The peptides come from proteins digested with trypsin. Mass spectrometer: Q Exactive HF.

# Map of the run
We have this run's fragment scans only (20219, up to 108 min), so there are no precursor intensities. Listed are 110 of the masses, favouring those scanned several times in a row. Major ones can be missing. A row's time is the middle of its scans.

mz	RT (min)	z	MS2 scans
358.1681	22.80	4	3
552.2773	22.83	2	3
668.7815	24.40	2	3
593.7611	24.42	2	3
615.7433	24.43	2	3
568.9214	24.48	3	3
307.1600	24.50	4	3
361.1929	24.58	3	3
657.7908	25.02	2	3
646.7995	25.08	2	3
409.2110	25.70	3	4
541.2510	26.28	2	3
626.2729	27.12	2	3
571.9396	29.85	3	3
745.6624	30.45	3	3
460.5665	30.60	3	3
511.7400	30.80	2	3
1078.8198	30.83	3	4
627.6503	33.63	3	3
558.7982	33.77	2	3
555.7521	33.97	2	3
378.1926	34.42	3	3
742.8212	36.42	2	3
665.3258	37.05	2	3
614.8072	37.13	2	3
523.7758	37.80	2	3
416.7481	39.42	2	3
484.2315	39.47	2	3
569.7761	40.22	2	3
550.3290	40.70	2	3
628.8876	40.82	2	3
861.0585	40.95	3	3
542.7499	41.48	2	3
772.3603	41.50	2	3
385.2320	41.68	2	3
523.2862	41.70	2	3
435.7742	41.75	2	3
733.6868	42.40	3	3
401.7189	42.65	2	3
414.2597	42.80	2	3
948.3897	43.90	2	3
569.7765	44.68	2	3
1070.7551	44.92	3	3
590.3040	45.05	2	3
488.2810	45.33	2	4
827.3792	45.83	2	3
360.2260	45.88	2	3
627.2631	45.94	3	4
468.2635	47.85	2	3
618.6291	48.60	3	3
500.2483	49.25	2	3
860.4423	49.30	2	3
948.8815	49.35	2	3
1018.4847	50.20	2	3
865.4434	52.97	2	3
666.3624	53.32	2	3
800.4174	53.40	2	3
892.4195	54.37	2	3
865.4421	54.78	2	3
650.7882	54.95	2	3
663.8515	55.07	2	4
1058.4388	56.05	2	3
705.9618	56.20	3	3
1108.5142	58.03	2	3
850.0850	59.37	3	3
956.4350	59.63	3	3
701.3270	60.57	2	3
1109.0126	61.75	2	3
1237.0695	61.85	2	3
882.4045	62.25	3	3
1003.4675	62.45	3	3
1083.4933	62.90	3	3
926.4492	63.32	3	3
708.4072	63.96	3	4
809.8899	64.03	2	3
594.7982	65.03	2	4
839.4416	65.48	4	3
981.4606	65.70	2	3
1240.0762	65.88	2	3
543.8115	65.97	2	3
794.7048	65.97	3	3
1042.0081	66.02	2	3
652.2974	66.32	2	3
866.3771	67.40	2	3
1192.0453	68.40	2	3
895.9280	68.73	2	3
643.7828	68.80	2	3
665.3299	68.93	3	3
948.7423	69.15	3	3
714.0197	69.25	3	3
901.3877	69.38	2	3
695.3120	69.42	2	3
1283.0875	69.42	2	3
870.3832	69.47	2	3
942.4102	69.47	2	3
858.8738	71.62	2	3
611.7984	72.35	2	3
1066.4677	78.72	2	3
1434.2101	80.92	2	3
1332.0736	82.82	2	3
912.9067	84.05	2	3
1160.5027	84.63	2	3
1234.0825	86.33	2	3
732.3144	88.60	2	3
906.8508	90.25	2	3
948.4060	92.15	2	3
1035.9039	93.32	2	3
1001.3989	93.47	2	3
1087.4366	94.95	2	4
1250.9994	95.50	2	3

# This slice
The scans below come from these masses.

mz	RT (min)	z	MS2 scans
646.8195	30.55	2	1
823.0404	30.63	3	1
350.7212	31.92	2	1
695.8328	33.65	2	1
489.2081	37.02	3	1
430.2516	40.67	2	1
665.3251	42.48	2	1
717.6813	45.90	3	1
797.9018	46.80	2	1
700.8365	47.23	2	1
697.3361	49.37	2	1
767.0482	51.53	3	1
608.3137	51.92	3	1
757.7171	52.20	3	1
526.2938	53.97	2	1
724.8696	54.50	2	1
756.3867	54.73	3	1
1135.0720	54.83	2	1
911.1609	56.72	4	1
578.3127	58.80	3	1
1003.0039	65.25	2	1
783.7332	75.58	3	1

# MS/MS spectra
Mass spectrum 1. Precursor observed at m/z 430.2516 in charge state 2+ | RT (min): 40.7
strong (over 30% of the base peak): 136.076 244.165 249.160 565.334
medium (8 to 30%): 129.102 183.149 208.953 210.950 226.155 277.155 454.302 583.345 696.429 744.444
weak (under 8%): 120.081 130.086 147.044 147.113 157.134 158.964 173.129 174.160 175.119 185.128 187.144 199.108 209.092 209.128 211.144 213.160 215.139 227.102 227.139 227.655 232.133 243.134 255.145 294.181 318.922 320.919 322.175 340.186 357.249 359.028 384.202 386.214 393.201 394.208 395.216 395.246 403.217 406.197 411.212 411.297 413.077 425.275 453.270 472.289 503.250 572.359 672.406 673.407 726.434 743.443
Fragment assignments:
ion	m/z
y1+	147.113
y2+	244.165
y3+	357.249
y4+	454.302
y4++	227.655
y5+	583.345
y6+	696.429
b2+	277.155
b3+	406.197
b4+	503.250
y1-H2O+	129.102
y1-NH3+	130.086
y2-H2O+	226.155
y2-NH3+	227.139
y5-H2O+	565.334
a2+	249.160
internal-PI-CO	183.149
internal-EP-CO	199.108
internal-EP-H2O	209.092
internal-PI	211.144
internal-LE-CO	215.139
internal-EP	227.102
internal-LE	243.134
internal-LEP-H2O	322.175
internal-LEP	340.186
internal-LEPI	453.270
imm. Y	136.076
Candidate peptides:
  YLEPIPK: very strong

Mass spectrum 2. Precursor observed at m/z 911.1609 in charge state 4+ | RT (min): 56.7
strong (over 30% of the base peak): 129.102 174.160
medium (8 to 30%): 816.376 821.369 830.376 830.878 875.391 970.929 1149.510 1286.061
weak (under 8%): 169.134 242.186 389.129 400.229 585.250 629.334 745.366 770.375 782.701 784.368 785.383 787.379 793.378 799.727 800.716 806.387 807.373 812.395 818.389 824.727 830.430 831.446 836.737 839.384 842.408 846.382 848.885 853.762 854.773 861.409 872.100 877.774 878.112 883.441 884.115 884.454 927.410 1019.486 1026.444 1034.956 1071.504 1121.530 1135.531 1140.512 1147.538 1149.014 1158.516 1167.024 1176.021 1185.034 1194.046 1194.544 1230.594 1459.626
Fragment assignments:
ion	m/z
y3+	400.229
y5+	629.334
y8+	1019.486
y9+	1147.538
y14++	927.410
y15++	970.929
y16++	1034.956
y18++	1149.014
b8+	875.391
b10+	1071.504
b14+	1459.626
y16-NH3++	1026.444
y19-NH3++	1176.021
y18++ 13C	1149.510
Candidate peptides:
  LDAATM(+15.99)QQPVSDADLQSYYDQHQDQFTQPQR picked at isotope +1: strong

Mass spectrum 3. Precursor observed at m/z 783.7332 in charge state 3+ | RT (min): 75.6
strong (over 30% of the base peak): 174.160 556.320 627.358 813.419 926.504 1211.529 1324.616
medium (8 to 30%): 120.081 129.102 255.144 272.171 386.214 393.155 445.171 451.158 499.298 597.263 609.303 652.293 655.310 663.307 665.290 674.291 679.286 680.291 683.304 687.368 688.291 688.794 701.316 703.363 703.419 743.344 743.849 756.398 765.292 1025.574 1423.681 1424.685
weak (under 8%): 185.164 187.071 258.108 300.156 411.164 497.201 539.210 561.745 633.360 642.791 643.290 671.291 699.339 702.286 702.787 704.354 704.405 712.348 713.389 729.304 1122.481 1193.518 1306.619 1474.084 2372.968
Fragment assignments:
ion	m/z
y2+	272.171
y3+	386.214
y4+	499.298
y5+	556.320
y6+	627.358
y7+	756.398
y8+	813.419
y9+	926.504
y10+	1025.574
b4+	445.171
b12+	1211.529
b13+	1324.616
b14+	1423.681
b14++	712.348
y2-NH3+	255.144
b11-H2O+	1122.481
b11-H2O++	561.745
b12-H2O+	1193.518
b12-H2O++	597.263
internal-DA	187.071
internal-GEA	258.108
internal-LDA	300.156
imm. F	120.081
b14+ 13C	1424.685
Candidate peptides:
  (-17.03)-QGFELDATHGTAIVLGEAGINPR: very strong

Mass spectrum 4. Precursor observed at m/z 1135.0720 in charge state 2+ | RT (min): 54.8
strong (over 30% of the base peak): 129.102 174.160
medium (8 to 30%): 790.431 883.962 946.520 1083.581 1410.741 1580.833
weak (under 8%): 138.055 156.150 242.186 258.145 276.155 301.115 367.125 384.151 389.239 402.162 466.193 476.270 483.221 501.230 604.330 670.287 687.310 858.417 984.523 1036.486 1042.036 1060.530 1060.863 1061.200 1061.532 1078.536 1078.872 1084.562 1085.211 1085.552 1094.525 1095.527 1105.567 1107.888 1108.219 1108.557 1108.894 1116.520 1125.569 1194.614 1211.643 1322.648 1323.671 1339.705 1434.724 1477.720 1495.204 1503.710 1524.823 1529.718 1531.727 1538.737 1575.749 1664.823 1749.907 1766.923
Fragment assignments:
ion	m/z
y2+	276.155
y3+	389.239
y4+	476.270
y5+	604.330
y7+	790.431
y9+	946.520
y10+	1083.581
y11+	1211.643
y12+	1339.705
y13+	1410.741
y15+	1580.833
y16+	1766.923
y16++	883.962
b3+	301.115
b4+	402.162
b5+	501.230
b6+	687.310
b14+	1477.720
y1-H2O+	129.102
y2-H2O+	258.145
y11-NH3+	1194.614
y16-NH3+	1749.907
b4-H2O+	384.151
b5-H2O+	483.221
b6-NH3+	670.287
precursor-NH3++	1125.569
Candidate peptides:
  ANDTVWGLAQQHGVSVQSIEK picked at isotope +2: very strong

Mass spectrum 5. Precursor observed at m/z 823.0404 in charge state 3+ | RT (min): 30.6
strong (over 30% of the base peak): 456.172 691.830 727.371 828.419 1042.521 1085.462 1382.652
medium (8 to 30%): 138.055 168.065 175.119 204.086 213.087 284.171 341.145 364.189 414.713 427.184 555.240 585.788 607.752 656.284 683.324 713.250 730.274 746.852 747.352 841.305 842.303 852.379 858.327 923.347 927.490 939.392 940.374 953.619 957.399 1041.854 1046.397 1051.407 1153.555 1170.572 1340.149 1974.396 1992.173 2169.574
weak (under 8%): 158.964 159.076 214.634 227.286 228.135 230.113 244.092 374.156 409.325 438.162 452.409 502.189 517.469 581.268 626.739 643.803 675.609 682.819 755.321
Fragment assignments:
ion	m/z
y2+	284.171
y7+	727.371
y7++	364.189
y8+	828.419
y8++	414.713
y9+	927.490
y10+	1042.521
y11+	1170.572
y11++	585.788
y13+	1382.652
y13++	691.830
b2+	159.076
b6+	502.189
b8+	730.274
b9+	858.327
b10+	957.399
b11+	1085.462
y11-NH3+	1153.555
y13-H2O++	682.819
y14-H2O++	746.852
y14-NH3++	747.352
b8-NH3+	713.250
b9-NH3+	841.305
b10-H2O+	939.392
b10-NH3+	940.374
internal-PD	213.087
internal-QV	228.135
internal-DQ	244.092
internal-QPD	341.145
internal-PDQD	456.172
internal-PDQDV	555.240
internal-PTSGTH	581.268
internal-PDQDVT	656.284
Candidate peptides:
  ASGGNDNNQVQPDQDVTPTSGTHK: very strong

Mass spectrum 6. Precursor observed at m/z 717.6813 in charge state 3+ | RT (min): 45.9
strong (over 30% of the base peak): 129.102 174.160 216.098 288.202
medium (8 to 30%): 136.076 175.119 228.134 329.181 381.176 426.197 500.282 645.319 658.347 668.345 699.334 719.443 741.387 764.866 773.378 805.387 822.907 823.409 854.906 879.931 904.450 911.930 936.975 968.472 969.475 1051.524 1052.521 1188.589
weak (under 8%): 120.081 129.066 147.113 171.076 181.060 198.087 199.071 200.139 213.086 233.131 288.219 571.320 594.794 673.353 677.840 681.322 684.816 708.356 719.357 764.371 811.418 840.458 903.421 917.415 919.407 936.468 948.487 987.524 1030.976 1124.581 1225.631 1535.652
Fragment assignments:
ion	m/z
y1+	175.119
y2+	288.202
y4+	500.282
y5+	571.320
y6+	658.347
y7+	805.387
y8+	904.450
y9+	1051.524
y10+	1188.589
y10++	594.794
y11++	645.319
y13++	773.378
y14++	854.906
y15++	911.930
y16++	968.472
b2+	216.098
b3+	329.181
y7-CH4SO+	741.387
y8-CH4SO+	840.458
y9-CH4SO+	987.524
y10-CH4SO+	1124.581
y11-CH4SO+	1225.631
y13-H2O++	764.371
y13-NH3++	764.866
y14-CH4SO++	822.907
y15-CH4SO++	879.931
y15-NH3++	903.421
y16-CH4SO++	936.468
b2-H2O+	198.087
b2-NH3+	199.071
b4-NH3+	426.197
internal-NL-CO	200.139
internal-PD	213.086
internal-NL	228.134
imm. F	120.081
imm. Y	136.076
y14-CH4SO++ 13C	823.409
y16-CH4SO++ 13C	936.975
y9+ 13C	1052.521
Candidate peptides:
  TNLNYQQTHFVM(+15.99)SAPDIR: very strong

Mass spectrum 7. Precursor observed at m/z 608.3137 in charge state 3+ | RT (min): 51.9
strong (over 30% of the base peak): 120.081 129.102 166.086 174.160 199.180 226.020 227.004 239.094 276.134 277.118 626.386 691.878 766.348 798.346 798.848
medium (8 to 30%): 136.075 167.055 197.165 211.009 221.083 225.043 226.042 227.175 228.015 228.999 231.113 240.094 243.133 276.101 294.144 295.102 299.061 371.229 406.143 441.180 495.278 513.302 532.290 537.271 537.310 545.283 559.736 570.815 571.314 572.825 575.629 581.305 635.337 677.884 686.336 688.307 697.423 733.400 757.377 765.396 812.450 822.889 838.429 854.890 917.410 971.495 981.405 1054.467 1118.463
Fragment assignments:
ion	m/z
y1+	166.086
y2+	294.144
y3+	441.180
b3+	371.229
b5+	513.302
b6+	626.386
b7+	697.423
b8+	812.450
b11++	570.815
b12++	635.337
b13++	691.878
b14++	765.396
y2-H2O+	276.134
y2-NH3+	277.118
imm. F	120.081
b11++ 13C	571.314
Candidate peptides:
  KIEAALADKEAELM(+15.99)QF: very strong

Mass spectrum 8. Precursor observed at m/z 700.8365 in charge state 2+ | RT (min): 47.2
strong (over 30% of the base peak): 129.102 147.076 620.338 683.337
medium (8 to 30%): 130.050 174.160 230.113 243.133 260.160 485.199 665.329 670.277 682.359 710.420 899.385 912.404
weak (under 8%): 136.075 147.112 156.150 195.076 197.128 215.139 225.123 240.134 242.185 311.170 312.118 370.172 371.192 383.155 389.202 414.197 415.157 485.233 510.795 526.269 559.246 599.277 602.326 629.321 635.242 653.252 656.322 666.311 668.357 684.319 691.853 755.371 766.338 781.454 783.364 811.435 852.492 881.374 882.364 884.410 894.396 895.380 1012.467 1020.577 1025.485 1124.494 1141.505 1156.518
Fragment assignments:
ion	m/z
y1+	147.076
y2+	260.160
y3+	389.202
b2+	230.113
b4+	414.197
b5+	485.233
b6+	599.277
b9+	899.385
b10+	1012.467
b11+	1141.505
y1-NH3+	130.050
y2-NH3+	243.133
y3-H2O+	371.192
b9-H2O+	881.374
b9-NH3+	882.364
internal-PSAN	370.172
internal-NDGQ	415.157
internal-PSAND	485.199
Candidate peptides:
  TQPSANDGQIEIQ: very strong

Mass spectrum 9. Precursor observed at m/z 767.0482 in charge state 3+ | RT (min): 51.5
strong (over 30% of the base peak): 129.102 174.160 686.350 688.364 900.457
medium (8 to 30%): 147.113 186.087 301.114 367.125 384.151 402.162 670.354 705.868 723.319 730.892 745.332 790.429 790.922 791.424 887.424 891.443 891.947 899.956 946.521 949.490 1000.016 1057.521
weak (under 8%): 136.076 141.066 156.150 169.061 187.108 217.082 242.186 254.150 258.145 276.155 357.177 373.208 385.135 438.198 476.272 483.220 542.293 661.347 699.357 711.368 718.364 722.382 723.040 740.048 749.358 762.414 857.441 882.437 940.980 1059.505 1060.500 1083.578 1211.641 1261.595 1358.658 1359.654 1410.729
Fragment assignments:
ion	m/z
y1+	147.113
y2+	276.155
y4+	476.272
y7+	790.429
y9+	946.521
y10+	1083.578
y10++	542.293
y11+	1211.641
y12++	670.354
y13+	1410.729
y13++	705.868
y14++	762.414
y15++	790.922
y16++	899.956
y17++	949.490
y18++	1000.016
y19++	1057.521
b2+	186.087
b3+	301.114
b4+	402.162
y1-H2O+	129.102
y2-H2O+	258.145
y12-H2O++	661.347
y16-NH3++	891.443
y17-NH3++	940.980
b2-NH3+	169.061
b4-H2O+	384.151
b4-NH3+	385.135
b5-H2O+	483.220
y15++ 13C	791.424
y16-NH3++ 13C	891.947
y16++ 13C	900.457
Candidate peptides:
  ANDTVW(+31.99)GLAQQHGVSVQSIEK: strong

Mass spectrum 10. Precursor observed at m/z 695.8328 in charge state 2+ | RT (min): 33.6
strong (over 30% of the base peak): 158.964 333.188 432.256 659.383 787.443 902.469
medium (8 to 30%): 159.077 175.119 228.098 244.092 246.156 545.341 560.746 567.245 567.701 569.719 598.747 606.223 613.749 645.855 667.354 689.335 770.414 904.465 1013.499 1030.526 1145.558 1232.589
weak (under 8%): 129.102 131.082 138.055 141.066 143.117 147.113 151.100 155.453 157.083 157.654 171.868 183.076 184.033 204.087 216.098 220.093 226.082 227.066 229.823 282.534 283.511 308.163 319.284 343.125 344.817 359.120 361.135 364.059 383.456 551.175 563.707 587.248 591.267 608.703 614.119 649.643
Fragment assignments:
ion	m/z
y1+	175.119
y2+	246.156
y3+	333.188
y4+	432.256
y5+	545.341
y6+	659.383
y7+	787.443
y8+	902.469
y9+	1030.526
y10+	1145.558
y11+	1232.589
b2+	159.077
b4+	361.135
y7-NH3+	770.414
y9-NH3+	1013.499
b2-H2O+	141.066
b3-H2O+	228.098
b4-H2O+	343.125
a2+	131.082
internal-DQ-CO	216.098
internal-DQ	244.092
internal-DQD	359.120
Candidate peptides:
  GTSDQDQNLVSAR: very strong

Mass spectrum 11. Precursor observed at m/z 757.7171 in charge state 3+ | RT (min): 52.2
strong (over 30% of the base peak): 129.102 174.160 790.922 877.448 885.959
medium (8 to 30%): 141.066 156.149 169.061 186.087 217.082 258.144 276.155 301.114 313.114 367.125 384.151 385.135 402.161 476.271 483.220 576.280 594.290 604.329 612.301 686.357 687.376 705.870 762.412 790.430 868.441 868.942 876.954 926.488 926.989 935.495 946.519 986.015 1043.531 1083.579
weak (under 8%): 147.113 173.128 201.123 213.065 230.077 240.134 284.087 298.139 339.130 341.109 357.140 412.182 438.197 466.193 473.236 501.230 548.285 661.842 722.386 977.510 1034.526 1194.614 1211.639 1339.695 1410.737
Relative to scan 9, this peptide measures about 27.99 Da lighter. Shared peaks include scan 9's y7+, y9+, y10+, y11+, y13+, y13++, y14++ and y15++. Moved by the same mass, divided by the ion's charge: that scan's y16++ to 885.959, y17++ to 935.495, y18++ to 986.015, y19++ to 1043.531.
Fragment assignments:
ion	m/z
y1+	147.113
y2+	276.155
y4+	476.271
y5+	604.329
y7+	790.430
y9+	946.519
y10+	1083.579
y11+	1211.639
y12+	1339.695
y13+	1410.737
y13++	705.870
y14++	762.412
y15++	790.922
y16++	885.959
y17++	935.495
y18++	986.015
y19++	1043.531
b2+	186.087
b3+	301.114
b4+	402.161
b5+	501.230
y1-H2O+	129.102
y2-H2O+	258.144
y11-NH3+	1194.614
y12-NH3++	661.842
y16-H2O++	876.954
y16-NH3++	877.448
y17-H2O++	926.488
y17-NH3++	926.989
y18-NH3++	977.510
y19-H2O++	1034.526
b2-NH3+	169.061
b3-NH3+	284.087
b4-H2O+	384.151
b4-NH3+	385.135
b5-H2O+	483.220
a5+	473.236
internal-TV-CO	173.128
internal-TV	201.123
internal-DT	217.082
internal-ND	230.077
Candidate peptides:
  ANDTVW(+3.99)GLAQQHGVSVQSIEK: strong

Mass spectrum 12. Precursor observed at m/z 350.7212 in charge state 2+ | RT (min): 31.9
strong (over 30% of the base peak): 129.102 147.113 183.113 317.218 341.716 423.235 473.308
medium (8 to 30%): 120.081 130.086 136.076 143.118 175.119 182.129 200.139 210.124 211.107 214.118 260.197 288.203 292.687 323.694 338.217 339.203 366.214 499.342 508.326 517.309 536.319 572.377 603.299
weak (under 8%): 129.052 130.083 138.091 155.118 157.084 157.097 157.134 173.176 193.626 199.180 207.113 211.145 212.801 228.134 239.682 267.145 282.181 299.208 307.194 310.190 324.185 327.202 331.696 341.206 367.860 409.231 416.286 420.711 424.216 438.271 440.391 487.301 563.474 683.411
Fragment assignments:
ion	m/z
y1+	147.113
y2+	260.197
y4+	416.286
y5+	473.308
y6+	572.377
b2+	228.134
y1-H2O+	129.102
y1-NH3+	130.086
b2-H2O+	210.124
b2-NH3+	211.107
b3-H2O+	267.145
b5-H2O+	423.235
b5-NH3+	424.216
b6-H2O+	536.319
a2+	200.139
precursor-H2O++	341.716
internal-VG	157.097
internal-VGG	214.118
internal-GGVL	327.202
Candidate peptides:
  QVGGVLK: weak
  QVGVGLK: very weak

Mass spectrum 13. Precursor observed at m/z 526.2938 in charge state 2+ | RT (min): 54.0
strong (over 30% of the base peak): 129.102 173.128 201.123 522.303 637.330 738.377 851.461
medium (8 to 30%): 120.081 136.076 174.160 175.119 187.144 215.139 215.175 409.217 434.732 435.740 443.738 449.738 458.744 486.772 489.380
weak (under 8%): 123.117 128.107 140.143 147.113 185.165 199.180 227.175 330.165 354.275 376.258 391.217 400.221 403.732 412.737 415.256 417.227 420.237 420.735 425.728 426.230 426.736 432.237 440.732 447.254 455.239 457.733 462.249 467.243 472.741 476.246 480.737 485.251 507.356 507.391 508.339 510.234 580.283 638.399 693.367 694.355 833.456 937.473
Fragment assignments:
ion	m/z
y1+	175.119
y3+	409.217
y4+	522.303
y5+	637.330
y6+	738.377
y7+	851.461
y7++	426.230
b2+	201.123
b4+	415.256
y7-H2O+	833.456
y7-H2O++	417.227
a2+	173.128
internal-IT-CO	187.144
internal-II-CO	199.180
internal-IT	215.139
internal-II	227.175
internal-ITD	330.165
imm. Y	136.076
Candidate peptides:
  SIITDIYAR: very strong

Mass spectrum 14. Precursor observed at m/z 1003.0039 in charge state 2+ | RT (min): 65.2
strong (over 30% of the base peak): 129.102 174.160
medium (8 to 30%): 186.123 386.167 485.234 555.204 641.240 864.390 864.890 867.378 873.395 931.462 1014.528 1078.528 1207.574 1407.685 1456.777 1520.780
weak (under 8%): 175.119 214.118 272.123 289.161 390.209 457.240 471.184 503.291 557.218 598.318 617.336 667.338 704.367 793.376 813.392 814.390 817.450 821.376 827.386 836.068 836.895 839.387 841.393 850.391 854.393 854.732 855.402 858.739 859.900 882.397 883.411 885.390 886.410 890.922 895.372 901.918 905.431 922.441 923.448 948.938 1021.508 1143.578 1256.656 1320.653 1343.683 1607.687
Fragment assignments:
ion	m/z
y1+	175.119
y2+	289.161
y3+	390.209
y4+	503.291
y5+	617.336
y6+	704.367
y7+	817.450
y9+	1021.508
y10+	1078.528
y11+	1207.574
y12+	1320.653
y13+	1407.685
y14+	1520.780
b2+	214.118
b4+	386.167
b5+	485.234
b6+	598.318
y10-CH4SO+	1014.528
y11-CH4SO+	1143.578
y12-CH4SO+	1256.656
y13-CH4SO+	1343.683
y14-CH4SO+	1456.777
b7-H2O+	667.338
a2+	186.123
a5+	457.240
internal-VDG	272.123
Candidate peptides:
  NVDGVLSLEGGM(+15.99)LSNLTNR: very strong

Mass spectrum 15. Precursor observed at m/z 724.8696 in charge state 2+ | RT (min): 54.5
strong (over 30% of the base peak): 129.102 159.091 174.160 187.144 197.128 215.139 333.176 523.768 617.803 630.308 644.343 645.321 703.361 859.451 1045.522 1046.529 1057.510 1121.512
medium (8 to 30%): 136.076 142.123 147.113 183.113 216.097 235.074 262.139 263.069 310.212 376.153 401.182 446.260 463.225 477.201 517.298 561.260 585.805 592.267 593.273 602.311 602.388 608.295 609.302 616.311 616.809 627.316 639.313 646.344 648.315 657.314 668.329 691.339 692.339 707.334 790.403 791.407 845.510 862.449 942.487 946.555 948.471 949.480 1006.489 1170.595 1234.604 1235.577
Fragment assignments:
ion	m/z
y1+	147.113
y2+	262.139
y3+	333.176
y4+	446.260
y5+	517.298
y6+	646.344
y7+	703.361
y9+	859.451
y10+	1006.489
y11+	1121.512
y11++	561.260
y12+	1234.604
y12++	617.803
y13++	668.329
b2+	215.139
y1-H2O+	129.102
y10-CH4SO+	942.487
y11-CH4SO+	1057.510
y12-CH4SO+	1170.595
y12-CH4SO++	585.805
b2-H2O+	197.128
b3-H2O+	310.212
a2+	187.144
internal-LN(+0.98)M(+15.99)	376.153
internal-TLN(+0.98)M(+15.99)	477.201
Candidate peptides:
  ITLN(+0.98)M(+15.99)GVGEAIADK: very strong

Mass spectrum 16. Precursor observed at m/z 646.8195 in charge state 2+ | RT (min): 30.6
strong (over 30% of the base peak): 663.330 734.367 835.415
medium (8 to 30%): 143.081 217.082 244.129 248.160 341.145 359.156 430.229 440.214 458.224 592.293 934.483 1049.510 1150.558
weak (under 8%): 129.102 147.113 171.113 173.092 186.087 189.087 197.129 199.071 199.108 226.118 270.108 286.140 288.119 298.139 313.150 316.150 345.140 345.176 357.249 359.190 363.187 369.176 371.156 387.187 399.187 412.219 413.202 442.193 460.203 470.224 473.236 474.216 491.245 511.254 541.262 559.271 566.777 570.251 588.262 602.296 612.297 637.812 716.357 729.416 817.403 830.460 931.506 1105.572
Fragment assignments:
ion	m/z
y1+	147.113
y2+	248.160
y3+	363.187
y4+	491.245
y5+	592.293
y6+	663.330
y7+	734.367
y8+	835.415
y9+	934.483
y10+	1049.510
y11+	1150.558
b2+	143.081
b3+	244.129
b4+	359.156
b5+	458.224
b6+	559.271
y1-H2O+	129.102
y3-H2O+	345.176
y4-H2O+	473.236
y4-NH3+	474.216
y7-H2O+	716.357
y8-H2O+	817.403
y11-H2O++	566.777
y12-H2O++	602.296
b3-H2O+	226.118
b4-H2O+	341.145
b5-H2O+	440.214
b6-H2O+	541.262
b7-H2O+	612.297
a5+	430.229
precursor-H2O++	637.812
internal-AT	173.092
internal-TD-CO	189.087
internal-TD-H2O	199.071
internal-TD	217.082
internal-ATD-H2O	270.108
internal-ATD	288.119
internal-TDV-H2O	298.139
internal-TDV	316.150
internal-TQD	345.140
internal-ATDV	387.187
Candidate peptides:
  AATDVTAATQDTK: very strong
Another precursor seems to contribute: ANSSTTTAAEPLK [z=2] - b2+ 186.087, y3+ 357.249, y7+ 729.416, y8+ 830.460, y9+ 931.506, y11+ 1105.572

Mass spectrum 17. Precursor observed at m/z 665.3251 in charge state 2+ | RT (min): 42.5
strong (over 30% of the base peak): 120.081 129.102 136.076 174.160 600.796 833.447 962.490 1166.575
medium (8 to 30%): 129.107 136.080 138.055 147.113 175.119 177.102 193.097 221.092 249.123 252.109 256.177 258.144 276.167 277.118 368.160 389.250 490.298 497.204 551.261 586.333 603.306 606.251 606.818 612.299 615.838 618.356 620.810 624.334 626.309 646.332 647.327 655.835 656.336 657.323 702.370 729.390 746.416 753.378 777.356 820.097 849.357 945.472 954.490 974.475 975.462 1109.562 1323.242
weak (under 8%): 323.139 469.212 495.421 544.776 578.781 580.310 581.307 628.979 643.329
Fragment assignments:
ion	m/z
y1+	175.119
y2+	276.167
y3+	389.250
y4+	490.298
y5+	618.356
y6+	746.416
y7+	833.447
y8+	962.490
y9+	1109.562
y10+	1166.575
b2+	221.092
b3+	368.160
b4+	497.204
y6-NH3+	729.390
y8-NH3+	945.472
a2+	193.097
internal-FE-CO	249.123
internal-FE	277.118
imm. F	120.081
imm. Y	136.076
Candidate peptides:
  YGFESQQTLTR: very strong

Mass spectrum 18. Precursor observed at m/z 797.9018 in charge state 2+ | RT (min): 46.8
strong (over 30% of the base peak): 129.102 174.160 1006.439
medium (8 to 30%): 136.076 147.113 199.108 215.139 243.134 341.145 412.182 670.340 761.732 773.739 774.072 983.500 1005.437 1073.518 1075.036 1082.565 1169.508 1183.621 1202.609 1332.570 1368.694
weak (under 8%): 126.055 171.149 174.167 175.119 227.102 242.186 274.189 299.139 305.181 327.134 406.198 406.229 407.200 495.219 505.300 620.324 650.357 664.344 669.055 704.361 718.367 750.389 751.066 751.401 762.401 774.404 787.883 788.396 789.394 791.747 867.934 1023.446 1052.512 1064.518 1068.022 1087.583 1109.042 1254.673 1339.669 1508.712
Fragment assignments:
ion	m/z
y1+	147.113
y3+	305.181
y4+	406.229
y5+	505.300
y6+	620.324
y9+	983.500
y10+	1082.565
y11+	1183.621
y13+	1368.694
b2+	227.102
b3+	341.145
b4+	412.182
y1-H2O+	129.102
b5-H2O+	495.219
a2+	199.108
precursor-NH3++	789.394
imm. Y	136.076
Candidate peptides:
  PENATVTYVDVTTGK: very strong

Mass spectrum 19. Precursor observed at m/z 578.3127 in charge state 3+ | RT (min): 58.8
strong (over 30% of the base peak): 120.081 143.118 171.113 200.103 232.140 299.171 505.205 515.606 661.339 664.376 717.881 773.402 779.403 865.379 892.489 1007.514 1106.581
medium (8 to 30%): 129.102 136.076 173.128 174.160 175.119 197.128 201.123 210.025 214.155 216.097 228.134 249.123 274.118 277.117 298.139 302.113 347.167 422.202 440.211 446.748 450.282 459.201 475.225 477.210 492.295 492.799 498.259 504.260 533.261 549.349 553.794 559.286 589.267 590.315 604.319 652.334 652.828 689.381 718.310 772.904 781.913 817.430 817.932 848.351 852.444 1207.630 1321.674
Fragment assignments:
ion	m/z
y1+	175.119
y3+	450.282
y4+	549.349
y5+	664.376
y6+	779.403
y7+	892.489
y7++	446.748
y8+	1007.514
y8++	504.260
y9+	1106.581
y9++	553.794
y10+	1207.630
y10++	604.319
y11+	1321.674
y11++	661.339
y12++	717.881
y13++	781.913
y14++	817.430
b2+	171.113
b3+	299.171
y11-H2O++	652.334
y11-NH3++	652.828
y13-H2O++	772.904
y13-NH3++	773.402
a2+	143.118
internal-TV-CO	173.128
internal-AQ	200.103
internal-TV	201.123
internal-NT	216.097
internal-IN	228.134
imm. F	120.081
y14++ 13C	817.932
Candidate peptides:
  VAQINTVDLDDVFKR: very strong

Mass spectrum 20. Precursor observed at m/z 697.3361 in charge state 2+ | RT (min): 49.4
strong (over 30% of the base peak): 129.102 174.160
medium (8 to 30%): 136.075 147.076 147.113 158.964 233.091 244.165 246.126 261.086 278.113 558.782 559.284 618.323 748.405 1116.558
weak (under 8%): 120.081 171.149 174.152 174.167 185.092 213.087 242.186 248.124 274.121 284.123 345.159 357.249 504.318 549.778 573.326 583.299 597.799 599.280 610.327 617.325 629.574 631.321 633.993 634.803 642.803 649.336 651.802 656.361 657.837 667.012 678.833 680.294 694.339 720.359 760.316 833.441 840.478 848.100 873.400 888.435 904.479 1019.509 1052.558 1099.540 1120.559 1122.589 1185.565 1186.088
Fragment assignments:
ion	m/z
y1+	147.113
y2+	244.165
y3+	357.249
y5+	573.326
y6+	720.359
y7+	833.441
y8+	904.479
y9+	1019.509
y10+	1116.558
y10++	558.782
b2+	278.113
y1-H2O+	129.102
y6-CH4SO+	656.361
y8-CH4SO+	840.478
y10-CH4SO+	1052.558
y10-NH3+	1099.540
y10-H2O++	549.778
b2-NH3+	261.086
internal-PDA	284.123
imm. Y	136.075
y10++ 13C	559.284
Candidate peptides:
  YNPDALM(+15.99)TDLPK: very strong

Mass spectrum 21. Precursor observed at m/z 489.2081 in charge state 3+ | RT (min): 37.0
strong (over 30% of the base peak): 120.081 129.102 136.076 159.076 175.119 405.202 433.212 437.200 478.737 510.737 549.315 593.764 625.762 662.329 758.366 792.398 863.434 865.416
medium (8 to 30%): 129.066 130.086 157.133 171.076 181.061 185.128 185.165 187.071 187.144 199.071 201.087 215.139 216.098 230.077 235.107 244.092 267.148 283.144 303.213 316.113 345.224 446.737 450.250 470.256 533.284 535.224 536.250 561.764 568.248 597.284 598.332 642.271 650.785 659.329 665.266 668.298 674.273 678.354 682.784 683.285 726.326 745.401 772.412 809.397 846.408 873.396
Fragment assignments:
ion	m/z
y1+	175.119
y2+	303.213
y3+	450.250
y4+	597.284
y5+	726.326
y6+	873.396
y6++	437.200
y7++	510.737
y8++	568.248
y9++	625.762
y10++	682.784
b2+	216.098
y4-CH4SO+	533.284
y5-CH4SO+	662.329
y6-CH4SO+	809.397
y6-CH4SO++	405.202
y7-CH4SO++	478.737
y8-CH4SO++	536.250
y9-CH4SO++	593.764
y10-CH4SO++	650.785
y10-NH3++	674.273
b2-NH3+	199.071
imm. F	120.081
y10++ 13C	683.285
Candidate peptides:
  TNDDFFEM(+15.99)M(+15.99)KR: very strong

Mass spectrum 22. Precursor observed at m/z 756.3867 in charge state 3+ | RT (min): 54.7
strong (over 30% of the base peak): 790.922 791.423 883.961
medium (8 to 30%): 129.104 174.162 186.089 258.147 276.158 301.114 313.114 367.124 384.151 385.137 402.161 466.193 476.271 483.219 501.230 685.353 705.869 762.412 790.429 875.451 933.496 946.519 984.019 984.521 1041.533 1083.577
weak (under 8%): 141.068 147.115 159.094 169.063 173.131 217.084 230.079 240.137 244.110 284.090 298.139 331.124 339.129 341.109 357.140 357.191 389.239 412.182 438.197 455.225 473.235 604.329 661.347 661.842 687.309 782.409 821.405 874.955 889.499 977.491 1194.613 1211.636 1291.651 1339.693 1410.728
Relative to scan 11, the neutral mass is about 3.99 Da lighter. Recurring here: scan 11's y9+, y10+, y11+, y12+, y13+, y13++, y14++ and y15++. Shifted by that mass, divided by the ion's charge: scan 11's y16++ to 883.961, y17++ to 933.496, y18++ to 984.019, y19++ to 1041.533.
Fragment assignments:
ion	m/z
y1+	147.115
y2+	276.158
y3+	389.239
y4+	476.271
y5+	604.329
y7+	790.429
y8+	889.499
y9+	946.519
y10+	1083.577
y11+	1211.636
y12+	1339.693
y13+	1410.728
y13++	705.869
y14++	762.412
y15++	790.922
y16++	883.961
y17++	933.496
y18++	984.019
y19++	1041.533
b2+	186.089
b3+	301.114
b4+	402.161
b5+	501.230
b6+	687.309
y2-H2O+	258.147
y11-NH3+	1194.613
y12-H2O++	661.347
y12-NH3++	661.842
y15-NH3++	782.409
y16-H2O++	874.955
y16-NH3++	875.451
b2-NH3+	169.063
b3-NH3+	284.090
b4-H2O+	384.151
b4-NH3+	385.137
b5-H2O+	483.219
a5+	473.235
internal-NDT-H2O	313.114
internal-NDT	331.124
internal-WGL	357.191
imm. W	159.094
y15++ 13C	791.423
y18++ 13C	984.521
Candidate peptides:
  ANDTVWGLAQQHGVSVQSIEK: very strong

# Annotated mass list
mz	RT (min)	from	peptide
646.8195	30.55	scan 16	AATDVTAATQDTK
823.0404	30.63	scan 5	ASGGNDNNQVQPDQDVTPTSGTHK
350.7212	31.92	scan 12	QVGGVLK (uncertain)
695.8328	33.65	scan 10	GTSDQDQNLVSAR
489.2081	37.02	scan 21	TNDDFFEM(+15.99)M(+15.99)KR
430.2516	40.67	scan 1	YLEPIPK
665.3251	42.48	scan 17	YGFESQQTLTR
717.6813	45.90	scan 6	TNLNYQQTHFVM(+15.99)SAPDIR
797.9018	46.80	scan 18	PENATVTYVDVTTGK
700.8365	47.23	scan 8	TQPSANDGQIEIQ
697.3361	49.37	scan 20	YNPDALM(+15.99)TDLPK
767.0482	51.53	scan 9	ANDTVW(+31.99)GLAQQHGVSVQSIEK
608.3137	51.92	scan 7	KIEAALADKEAELM(+15.99)QF
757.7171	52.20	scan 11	ANDTVW(+3.99)GLAQQHGVSVQSIEK
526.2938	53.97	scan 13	SIITDIYAR
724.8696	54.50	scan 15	ITLN(+0.98)M(+15.99)GVGEAIADK
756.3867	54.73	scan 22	ANDTVWGLAQQHGVSVQSIEK
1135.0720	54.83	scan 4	ANDTVWGLAQQHGVSVQSIEK picked at isotope +2
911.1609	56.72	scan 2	LDAATM(+15.99)QQPVSDADLQSYYDQHQDQFTQPQR picked at isotope +1
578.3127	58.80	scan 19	VAQINTVDLDDVFKR
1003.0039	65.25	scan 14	NVDGVLSLEGGM(+15.99)LSNLTNR
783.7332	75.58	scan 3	(-17.03)-QGFELDATHGTAIVLGEAGINPR